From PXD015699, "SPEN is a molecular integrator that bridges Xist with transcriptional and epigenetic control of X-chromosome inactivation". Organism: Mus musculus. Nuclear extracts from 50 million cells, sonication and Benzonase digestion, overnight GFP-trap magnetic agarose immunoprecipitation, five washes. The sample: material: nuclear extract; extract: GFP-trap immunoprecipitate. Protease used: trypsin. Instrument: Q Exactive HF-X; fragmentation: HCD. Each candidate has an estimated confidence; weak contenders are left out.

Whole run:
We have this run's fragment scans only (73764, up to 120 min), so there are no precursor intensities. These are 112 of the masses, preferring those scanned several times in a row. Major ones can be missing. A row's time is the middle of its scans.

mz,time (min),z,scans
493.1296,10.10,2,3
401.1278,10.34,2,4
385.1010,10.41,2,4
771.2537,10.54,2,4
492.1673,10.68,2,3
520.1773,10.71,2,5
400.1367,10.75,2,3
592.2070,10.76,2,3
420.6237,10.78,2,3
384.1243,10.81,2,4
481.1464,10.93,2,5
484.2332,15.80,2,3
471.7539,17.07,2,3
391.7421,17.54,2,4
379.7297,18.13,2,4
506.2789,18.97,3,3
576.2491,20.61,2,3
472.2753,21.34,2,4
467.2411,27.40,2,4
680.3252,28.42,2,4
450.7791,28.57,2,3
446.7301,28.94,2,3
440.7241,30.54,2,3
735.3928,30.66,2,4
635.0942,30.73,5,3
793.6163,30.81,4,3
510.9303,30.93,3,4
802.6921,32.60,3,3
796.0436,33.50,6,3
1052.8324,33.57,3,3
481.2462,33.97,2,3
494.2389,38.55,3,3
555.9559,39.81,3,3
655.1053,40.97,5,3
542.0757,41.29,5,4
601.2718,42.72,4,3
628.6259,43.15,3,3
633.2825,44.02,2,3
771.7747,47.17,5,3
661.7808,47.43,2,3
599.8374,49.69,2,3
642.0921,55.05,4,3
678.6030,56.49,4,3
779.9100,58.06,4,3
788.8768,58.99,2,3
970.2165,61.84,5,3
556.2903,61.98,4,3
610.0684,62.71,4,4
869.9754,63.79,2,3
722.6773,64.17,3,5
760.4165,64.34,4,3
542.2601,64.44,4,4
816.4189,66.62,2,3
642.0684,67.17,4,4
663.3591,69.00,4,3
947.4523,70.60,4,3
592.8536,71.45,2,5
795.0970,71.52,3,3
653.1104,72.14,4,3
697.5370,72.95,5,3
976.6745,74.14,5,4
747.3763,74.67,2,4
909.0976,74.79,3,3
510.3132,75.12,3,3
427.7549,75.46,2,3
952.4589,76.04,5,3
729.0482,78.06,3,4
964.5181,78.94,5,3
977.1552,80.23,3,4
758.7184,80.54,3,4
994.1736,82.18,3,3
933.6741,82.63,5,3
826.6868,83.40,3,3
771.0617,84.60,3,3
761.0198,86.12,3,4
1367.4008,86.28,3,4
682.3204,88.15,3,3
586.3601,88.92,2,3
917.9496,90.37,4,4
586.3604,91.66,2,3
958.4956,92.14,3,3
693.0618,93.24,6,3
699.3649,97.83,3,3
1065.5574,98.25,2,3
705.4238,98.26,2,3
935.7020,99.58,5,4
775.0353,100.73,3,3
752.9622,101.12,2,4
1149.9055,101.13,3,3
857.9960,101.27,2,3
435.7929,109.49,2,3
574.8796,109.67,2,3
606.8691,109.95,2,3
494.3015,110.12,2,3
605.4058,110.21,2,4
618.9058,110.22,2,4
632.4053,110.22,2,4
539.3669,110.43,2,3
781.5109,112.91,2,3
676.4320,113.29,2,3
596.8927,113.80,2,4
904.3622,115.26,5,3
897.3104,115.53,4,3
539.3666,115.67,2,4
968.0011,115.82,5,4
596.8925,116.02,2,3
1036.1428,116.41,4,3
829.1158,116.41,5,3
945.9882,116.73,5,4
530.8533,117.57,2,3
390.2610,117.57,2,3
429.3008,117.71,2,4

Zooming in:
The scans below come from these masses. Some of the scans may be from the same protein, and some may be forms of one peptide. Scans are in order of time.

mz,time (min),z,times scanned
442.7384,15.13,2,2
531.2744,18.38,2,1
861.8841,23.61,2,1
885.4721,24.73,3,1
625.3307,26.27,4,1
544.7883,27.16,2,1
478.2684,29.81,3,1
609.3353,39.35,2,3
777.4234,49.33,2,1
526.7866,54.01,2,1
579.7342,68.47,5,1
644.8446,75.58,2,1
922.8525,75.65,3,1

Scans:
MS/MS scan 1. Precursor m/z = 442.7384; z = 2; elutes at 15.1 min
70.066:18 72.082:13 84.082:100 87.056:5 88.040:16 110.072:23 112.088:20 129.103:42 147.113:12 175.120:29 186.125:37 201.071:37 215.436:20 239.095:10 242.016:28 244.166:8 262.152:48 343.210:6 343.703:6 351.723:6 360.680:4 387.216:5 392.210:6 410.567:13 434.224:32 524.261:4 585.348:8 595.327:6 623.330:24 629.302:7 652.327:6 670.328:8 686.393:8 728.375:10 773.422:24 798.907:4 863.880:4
Assignment: RVHTESR (fairly high)
Protein: Kinesin-like protein KIF20A (Kif20a, P97329)
Matched peaks:
imm(V): 72.082
imm(H): 110.072
imm(R-NH3): 112.088
y1: 175.120
y2: 262.152
p-NH3++: 434.224
b5: 623.330
y5: 629.302
y6: 728.375

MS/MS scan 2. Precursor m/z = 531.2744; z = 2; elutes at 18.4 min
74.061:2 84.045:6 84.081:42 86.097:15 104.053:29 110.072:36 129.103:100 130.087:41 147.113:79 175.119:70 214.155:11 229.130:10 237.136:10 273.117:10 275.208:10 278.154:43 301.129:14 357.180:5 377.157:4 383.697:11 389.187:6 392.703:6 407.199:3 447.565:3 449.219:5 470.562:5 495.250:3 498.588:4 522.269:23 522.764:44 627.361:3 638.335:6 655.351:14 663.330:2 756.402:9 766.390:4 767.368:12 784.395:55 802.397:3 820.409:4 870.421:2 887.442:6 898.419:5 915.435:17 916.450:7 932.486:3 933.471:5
Assignment: QIRQEEMK (high)
Protein: Kinesin-like protein KIF20A (Kif20a, P97329)
Matched peaks:
imm(E-H2O): 84.045
imm(K-NH3): 84.081
imm(L/I): 86.097
imm(M): 104.053
y1-H2O: 129.103
y1-NH3: 130.087
y1: 147.113
a2: 214.155
y2: 278.154
b6-H2O++: 383.697
y3-H2O: 389.187
b6++: 392.703
y3: 407.199
b7-H2O++: 449.219
p-H2O++: 522.269
p-NH3++: 522.764
a5: 627.361
b5-NH3: 638.335
b5: 655.351
a6: 756.402
b6-H2O: 766.390
b6-NH3: 767.368
b6: 784.395
y6-H2O: 802.397
y6: 820.409
a7: 887.442
b7-NH3: 898.419
b7: 915.435
y7-NH3: 916.450
y7: 933.471

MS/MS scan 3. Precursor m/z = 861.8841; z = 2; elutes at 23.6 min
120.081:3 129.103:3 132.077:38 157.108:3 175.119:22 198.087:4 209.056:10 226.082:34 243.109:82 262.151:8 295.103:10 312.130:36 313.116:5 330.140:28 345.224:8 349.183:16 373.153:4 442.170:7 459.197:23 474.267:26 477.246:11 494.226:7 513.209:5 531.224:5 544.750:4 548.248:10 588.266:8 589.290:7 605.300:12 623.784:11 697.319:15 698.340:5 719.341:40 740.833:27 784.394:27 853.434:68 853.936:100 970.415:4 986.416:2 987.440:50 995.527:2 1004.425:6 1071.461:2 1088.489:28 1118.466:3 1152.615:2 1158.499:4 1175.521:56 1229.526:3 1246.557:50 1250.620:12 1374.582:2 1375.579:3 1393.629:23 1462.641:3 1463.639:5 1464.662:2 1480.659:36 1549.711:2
Assignment: NQSFASTHMNQQSSR (high)
Protein: Kinesin-like protein KIF20A (Kif20a, P97329)
Matched peaks:
imm(F): 120.081
y1-H2O: 157.108
y1: 175.119
b2-NH3: 226.082
b2: 243.109
y2: 262.151
b3-H2O: 312.130
b3-NH3: 313.116
b3: 330.140
y3: 349.183
b4-H2O: 459.197
y4: 477.246
y8++: 494.226
b5-NH3: 531.224
y9++: 544.750
b5: 548.248
y10++: 588.266
y5: 605.300
y11++: 623.784
y12++: 697.319
y6: 719.341
y13++: 740.833
y8-NH3: 970.415
b9-H2O: 986.416
y8: 987.440
b9: 1004.425
y9-NH3: 1071.461
y9: 1088.489
b10: 1118.466
y10-NH3: 1158.499
y10: 1175.521
y11-NH3: 1229.526
y11: 1246.557
b12: 1374.582
b12 isotope: 1375.579
y12: 1393.629
y13-H2O: 1462.641
y13-NH3: 1463.639
y13: 1480.659

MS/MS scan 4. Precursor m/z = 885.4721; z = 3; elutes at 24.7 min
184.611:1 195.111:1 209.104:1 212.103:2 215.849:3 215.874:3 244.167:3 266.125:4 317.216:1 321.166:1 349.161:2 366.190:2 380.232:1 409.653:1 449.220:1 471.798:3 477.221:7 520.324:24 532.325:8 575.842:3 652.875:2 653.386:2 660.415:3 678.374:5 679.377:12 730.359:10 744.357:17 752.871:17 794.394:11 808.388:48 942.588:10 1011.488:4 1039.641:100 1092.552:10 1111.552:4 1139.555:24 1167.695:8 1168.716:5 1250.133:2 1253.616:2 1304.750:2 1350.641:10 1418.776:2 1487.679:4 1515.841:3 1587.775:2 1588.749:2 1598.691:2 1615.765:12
Assignment: RLGANQENQQPNHQPPGKKPFLR (fairly high)
Protein: Kinesin-like protein KIF20A (Kif20a, P97329)
Matched peaks:
int PP: 195.111
int PN: 212.103
int HQ: 266.125
int PNH: 349.161
y8++: 471.798
int QPNH: 477.221
y9++: 520.324
y4: 532.325
y10-NH3++: 575.842
y11++: 652.875
y5: 660.415
b13++: 744.357
b14++: 808.388
y8: 942.588
b9: 1011.488
y9: 1039.641
a10: 1111.552
b10: 1139.555
y10: 1167.695
y11: 1304.750
b12: 1350.641
y13: 1515.841
a14: 1587.775
b14: 1615.765

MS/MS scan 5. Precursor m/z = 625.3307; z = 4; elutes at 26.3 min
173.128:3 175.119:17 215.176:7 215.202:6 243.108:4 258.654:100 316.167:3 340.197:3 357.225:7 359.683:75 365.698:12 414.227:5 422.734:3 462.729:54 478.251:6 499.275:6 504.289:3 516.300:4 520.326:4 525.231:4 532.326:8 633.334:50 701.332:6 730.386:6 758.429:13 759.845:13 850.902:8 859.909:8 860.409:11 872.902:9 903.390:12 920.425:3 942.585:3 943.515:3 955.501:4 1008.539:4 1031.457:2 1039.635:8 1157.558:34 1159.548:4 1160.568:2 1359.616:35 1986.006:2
Compared with scan 4, the neutral mass is about 156.10 Da lighter. Shared peaks include that scan's y4, y8, y9 and y9++.
Assignment: LGANQENQQPNHQPPGKKPFLR (fairly high)
Protein: Kinesin-like protein KIF20A (Kif20a, P97329)
Matched peaks:
y1: 175.119
y9++: 520.326
y4: 532.326
y13++: 758.429
y8: 942.585
y16++: 943.515
y9: 1039.635
Likely also present: LSRFEPPQSDSDGQRR, charge 3, m/z 625.64; its peaks: b3 357.225, b4 504.289, y4 516.300, b5 633.334, b6 730.386, b8 955.501, b10 1157.558, b12 1359.616

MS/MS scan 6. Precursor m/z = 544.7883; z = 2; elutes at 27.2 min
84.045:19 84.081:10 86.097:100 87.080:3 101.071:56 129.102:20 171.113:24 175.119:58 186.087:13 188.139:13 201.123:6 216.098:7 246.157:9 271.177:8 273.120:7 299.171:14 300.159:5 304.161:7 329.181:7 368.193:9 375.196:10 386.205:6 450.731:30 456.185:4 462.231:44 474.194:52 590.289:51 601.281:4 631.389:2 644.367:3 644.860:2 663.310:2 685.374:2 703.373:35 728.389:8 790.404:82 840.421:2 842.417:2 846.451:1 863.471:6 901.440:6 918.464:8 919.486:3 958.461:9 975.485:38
Assignment: LGQSLQSAER (high)
Protein: Kinesin-like protein KIF20A (Kif20a, P97329)
Matched peaks:
imm(E-H2O): 84.045
imm(L/I): 86.097
imm(Q): 101.071
b2: 171.113
y1: 175.119
int GQ: 186.087
int SL: 201.123
int QS: 216.098
a3: 271.177
int GQS: 273.120
b3: 299.171
y2: 304.161
int QSL: 329.181
b4-H2O: 368.193
y3: 375.196
b4: 386.205
y8-H2O++: 450.731
y4: 462.231
y5: 590.289
y6: 703.373
y7: 790.404
y8-NH3: 901.440
y8: 918.464
y9-NH3: 958.461
y9: 975.485

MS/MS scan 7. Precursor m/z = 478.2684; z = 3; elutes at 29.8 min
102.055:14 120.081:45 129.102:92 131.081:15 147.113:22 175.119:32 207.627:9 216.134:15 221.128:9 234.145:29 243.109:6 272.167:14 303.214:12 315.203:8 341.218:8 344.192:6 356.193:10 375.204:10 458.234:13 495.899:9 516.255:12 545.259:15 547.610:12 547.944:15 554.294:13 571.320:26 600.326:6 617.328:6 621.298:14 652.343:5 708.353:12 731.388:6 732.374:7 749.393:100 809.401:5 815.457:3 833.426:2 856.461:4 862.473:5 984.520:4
Assignment: SKQNLIPFRDSK (high)
Protein: Kinesin-like protein KIF20A (Kif20a, P97329)
Matched peaks:
imm(F): 120.081
y1-H2O: 129.102
y1: 147.113
b2: 216.134
y2: 234.145
int QN: 243.109
int NLI: 341.218
b3: 344.192
int QNL: 356.193
y6++: 375.204
b4: 458.234
int PFRD: 516.255
b5-NH3: 554.294
b5: 571.320
b10++: 600.326
y5: 652.343
y6-H2O: 731.388
y6-NH3: 732.374
y6: 749.393
y7: 862.473

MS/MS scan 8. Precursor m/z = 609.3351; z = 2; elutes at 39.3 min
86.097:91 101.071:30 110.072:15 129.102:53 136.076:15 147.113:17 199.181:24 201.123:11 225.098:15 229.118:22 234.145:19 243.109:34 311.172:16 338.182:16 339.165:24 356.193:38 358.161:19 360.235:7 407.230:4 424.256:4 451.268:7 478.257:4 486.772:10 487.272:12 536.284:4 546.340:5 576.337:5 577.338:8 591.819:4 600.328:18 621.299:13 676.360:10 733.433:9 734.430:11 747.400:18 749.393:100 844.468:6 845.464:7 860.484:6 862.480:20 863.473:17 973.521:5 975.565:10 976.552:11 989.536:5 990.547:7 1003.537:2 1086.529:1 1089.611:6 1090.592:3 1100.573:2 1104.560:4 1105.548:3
Against scan 7, the neutral mass is about 215.13 Da lighter. The peaks in common include scan 7's y1, y2, y6 and y7. Shifted by that mass: scan 7's b4 to 243.109 (b2 here), b5 to 356.193 (b3 here).
Assignment: QNLIPFRDSK (high)
Protein: Kinesin-like protein KIF20A (Kif20a, P97329)
Matched peaks:
imm(L/I): 86.097
a1: 101.071
y1-H2O: 129.102
y1: 147.113
b2-H2O: 225.098
y2: 234.145
b2: 243.109
b3-H2O: 338.182
b3-NH3: 339.165
b3: 356.193
b4-H2O: 451.268
b9++: 536.284
p-H2O++: 600.328
y6: 749.393
y7-H2O: 844.468
y7: 862.480
y8: 975.565
y9: 1089.611

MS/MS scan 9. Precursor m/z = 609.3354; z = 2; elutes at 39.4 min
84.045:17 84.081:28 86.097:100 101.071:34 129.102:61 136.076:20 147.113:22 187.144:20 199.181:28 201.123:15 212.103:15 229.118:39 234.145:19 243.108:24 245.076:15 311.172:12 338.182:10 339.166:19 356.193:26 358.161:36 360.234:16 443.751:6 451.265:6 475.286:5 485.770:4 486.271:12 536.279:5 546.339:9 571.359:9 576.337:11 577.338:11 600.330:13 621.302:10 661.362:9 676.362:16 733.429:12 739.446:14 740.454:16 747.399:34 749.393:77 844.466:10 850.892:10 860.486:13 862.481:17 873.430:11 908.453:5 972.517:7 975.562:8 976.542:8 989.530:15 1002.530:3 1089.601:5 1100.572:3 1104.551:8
The same precursor as scan 8 and at about the same time. Shared peaks include that scan's b3, b9++, y1, y2, y6, y7, y8 and y9.
Assignment: QNLIPFRDSK (high)
Protein: Kinesin-like protein KIF20A (Kif20a, P97329)
Matched peaks:
imm(Q-NH3): 84.045
imm(K-NH3): 84.081
imm(L/I): 86.097
a1: 101.071
y1-H2O: 129.102
y1: 147.113
y2: 234.145
b2: 243.108
b3-H2O: 338.182
b3-NH3: 339.166
b3: 356.193
b4-H2O: 451.265
b9++: 536.279
p-H2O++: 600.330
y6: 749.393
y7-H2O: 844.466
y7: 862.481
y8: 975.562
y9: 1089.601

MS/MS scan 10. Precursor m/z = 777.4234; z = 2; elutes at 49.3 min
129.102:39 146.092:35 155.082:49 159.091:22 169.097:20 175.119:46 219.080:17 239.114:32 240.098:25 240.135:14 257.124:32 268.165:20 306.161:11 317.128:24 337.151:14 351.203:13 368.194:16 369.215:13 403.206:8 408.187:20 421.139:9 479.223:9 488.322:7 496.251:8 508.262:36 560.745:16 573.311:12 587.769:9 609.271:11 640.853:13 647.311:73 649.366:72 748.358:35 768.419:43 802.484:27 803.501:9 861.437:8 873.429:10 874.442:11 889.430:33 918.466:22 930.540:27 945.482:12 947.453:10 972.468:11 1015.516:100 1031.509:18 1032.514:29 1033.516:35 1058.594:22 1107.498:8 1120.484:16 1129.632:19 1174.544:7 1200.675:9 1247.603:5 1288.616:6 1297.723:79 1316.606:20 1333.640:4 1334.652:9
Assignment: QQPAAQQSGGLSLLR (high)
Protein: Kinesin-like protein KIF20A (Kif20a, P97329)
Matched peaks:
y1: 175.119
b2-H2O: 239.114
b2-NH3: 240.098
int PAA: 240.135
b2: 257.124
b3-NH3: 337.151
int QPAA: 368.194
b4-NH3: 408.187
b5-NH3: 479.223
y4: 488.322
b5: 496.251
y13-NH3++: 640.853
y13++: 649.366
p-H2O++: 768.419
y8: 802.484
y9: 930.540
y10: 1058.594
y11: 1129.632
y12: 1200.675
y13: 1297.723
Likely also present: WFKDHYQDPVPGITPSSSNR, charge 3, m/z 777.71; its peaks: y6 647.311, y7 748.358, y9 918.466, y10 1015.516, b8 1120.484, b10 1316.606

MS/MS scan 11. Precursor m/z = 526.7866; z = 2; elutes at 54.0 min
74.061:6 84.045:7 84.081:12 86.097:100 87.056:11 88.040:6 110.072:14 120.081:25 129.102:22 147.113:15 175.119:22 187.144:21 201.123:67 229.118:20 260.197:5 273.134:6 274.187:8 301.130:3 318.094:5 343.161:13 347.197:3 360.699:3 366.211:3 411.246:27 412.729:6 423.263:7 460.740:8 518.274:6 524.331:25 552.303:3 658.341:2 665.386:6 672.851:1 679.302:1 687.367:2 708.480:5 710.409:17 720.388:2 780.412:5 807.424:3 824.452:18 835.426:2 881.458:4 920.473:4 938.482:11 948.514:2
Assignment: DLNWIHVR (high)
Protein: Kinesin-like protein KIF20A (Kif20a, P97329)
Matched peaks:
imm(L/I): 86.097
imm(N): 87.056
a1: 88.040
imm(H): 110.072
y1: 175.119
a2: 201.123
b2: 229.118
int NW-CO: 273.134
y2: 274.187
int NW: 301.130
b3: 343.161
y5-NH3++: 347.197
y3: 411.246
y6++: 412.729
p-NH3++: 518.274
y4: 524.331
y5: 710.409
y6-NH3: 807.424
y6: 824.452

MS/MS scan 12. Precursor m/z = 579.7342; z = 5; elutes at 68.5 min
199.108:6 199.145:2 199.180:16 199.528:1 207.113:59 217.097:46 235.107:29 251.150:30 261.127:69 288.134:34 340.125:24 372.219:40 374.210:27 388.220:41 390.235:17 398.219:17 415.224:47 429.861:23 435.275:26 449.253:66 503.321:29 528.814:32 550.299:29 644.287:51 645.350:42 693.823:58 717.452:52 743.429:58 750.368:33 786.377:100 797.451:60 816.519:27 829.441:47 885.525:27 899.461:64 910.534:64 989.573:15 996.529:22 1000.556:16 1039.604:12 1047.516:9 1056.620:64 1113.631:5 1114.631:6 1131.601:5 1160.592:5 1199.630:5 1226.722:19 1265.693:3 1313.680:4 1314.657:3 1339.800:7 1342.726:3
Assignment: FSALASQLVHAPPVHLGIPSLHSFIKK (low)
Protein: Kinesin-like protein KIF20A (Kif20a, P97329), if the peptide is right
Matched peaks:
a2: 207.113
b2-H2O: 217.097
b2: 235.107
b3-H2O: 288.134
y9++: 528.814
y16++: 885.525
y18++: 989.573
y9: 1056.620
y11: 1226.722
y12: 1339.800
Likely also present: SHDPEEAIRHDVIVTIITAAK, charge 4, m/z 579.56; its peaks: b3 340.125, y4 390.235, y5 503.321, y7 717.452, y8 816.519

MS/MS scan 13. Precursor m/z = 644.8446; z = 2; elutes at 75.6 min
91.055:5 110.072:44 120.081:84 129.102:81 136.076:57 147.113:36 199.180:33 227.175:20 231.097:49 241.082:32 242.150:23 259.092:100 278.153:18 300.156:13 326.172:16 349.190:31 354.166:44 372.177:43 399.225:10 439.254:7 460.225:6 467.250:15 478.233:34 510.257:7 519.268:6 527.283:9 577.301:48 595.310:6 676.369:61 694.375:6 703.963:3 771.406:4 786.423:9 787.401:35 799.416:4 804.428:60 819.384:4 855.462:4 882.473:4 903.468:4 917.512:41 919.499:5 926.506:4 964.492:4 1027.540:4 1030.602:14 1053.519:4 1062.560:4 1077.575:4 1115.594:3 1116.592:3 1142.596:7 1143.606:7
Assignment: EELLQVVEAMK (high)
Protein: Kinesin-like protein KIF20A (Kif20a, P97329)
Matched peaks:
y1-H2O: 129.102
y1: 147.113
int LL-CO: 199.180
int LL: 227.175
a2: 231.097
b2-H2O: 241.082
int LQ: 242.150
b2: 259.092
y2: 278.153
int VEA: 300.156
y3: 349.190
b3-H2O: 354.166
b3: 372.177
int VVEA: 399.225
y4-H2O: 460.225
b4-H2O: 467.250
y4: 478.233
y5: 577.301
b5-H2O: 595.310
y6: 676.369
b6-H2O: 694.375
y7-H2O: 786.423
y7-NH3: 787.401
y7: 804.428
y8: 917.512
y9: 1030.602

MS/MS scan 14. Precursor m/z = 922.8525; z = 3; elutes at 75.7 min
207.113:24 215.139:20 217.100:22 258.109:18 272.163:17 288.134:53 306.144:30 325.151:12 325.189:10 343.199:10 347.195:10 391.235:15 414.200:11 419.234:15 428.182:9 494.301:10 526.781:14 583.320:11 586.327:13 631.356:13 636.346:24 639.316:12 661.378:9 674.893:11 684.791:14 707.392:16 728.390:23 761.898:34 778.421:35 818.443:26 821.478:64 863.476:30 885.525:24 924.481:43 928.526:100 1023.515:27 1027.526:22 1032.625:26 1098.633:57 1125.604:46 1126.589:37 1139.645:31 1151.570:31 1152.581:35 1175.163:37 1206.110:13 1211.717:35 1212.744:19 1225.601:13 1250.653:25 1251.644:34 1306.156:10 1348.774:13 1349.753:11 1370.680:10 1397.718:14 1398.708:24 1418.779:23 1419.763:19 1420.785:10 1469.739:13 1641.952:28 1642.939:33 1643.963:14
Assignment: FSALASQLVHAPPVHLGIPSLHSFIK (fairly high)
Protein: Kinesin-like protein KIF20A (Kif20a, P97329)
Matched peaks:
a2: 207.113
b2-H2O: 217.100
int SAL: 272.163
b3-H2O: 288.134
b3: 306.144
int SALA: 343.199
a4: 391.235
b4: 419.234
y4: 494.301
y5: 631.356
y12++: 674.893
b15++: 778.421
b8: 818.443
y15++: 821.478
b17++: 863.476
y8: 928.526
y10: 1098.633
b11: 1125.604
y11: 1211.717
y12: 1348.774
b14: 1418.779
y15: 1641.952

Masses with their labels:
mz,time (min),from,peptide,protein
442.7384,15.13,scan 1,RVHTESR,Kif20a
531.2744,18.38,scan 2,QIRQEEMK,Kif20a
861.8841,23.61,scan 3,NQSFASTHMNQQSSR,Kif20a
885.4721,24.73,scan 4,RLGANQENQQPNHQPPGKKPFLR,Kif20a
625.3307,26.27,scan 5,LGANQENQQPNHQPPGKKPFLR,Kif20a
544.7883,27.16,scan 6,LGQSLQSAER,Kif20a
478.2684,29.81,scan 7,SKQNLIPFRDSK,Kif20a
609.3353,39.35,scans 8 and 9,QNLIPFRDSK,Kif20a
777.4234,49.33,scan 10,QQPAAQQSGGLSLLR,Kif20a
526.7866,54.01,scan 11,DLNWIHVR,Kif20a
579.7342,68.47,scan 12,FSALASQLVHAPPVHLGIPSLHSFIKK (uncertain),"Kif20a, if the peptide is right"
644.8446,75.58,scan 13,EELLQVVEAMK,Kif20a
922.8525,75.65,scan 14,FSALASQLVHAPPVHLGIPSLHSFIK,Kif20a

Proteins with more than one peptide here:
- Scans 1, 2, 3, 4, 5, 6, 7, 8, 9, 10, 11, 13 and 14: 12 peptides of Kinesin-like protein KIF20A (Kif20a, P97329). These scans cover residues 215-222, 243-249, 342-349, 364-378, 451-462, 499-524, 560-570, 659-673, 749-758 and 827-849 of its 887 residues. Scan 12 may belong here too.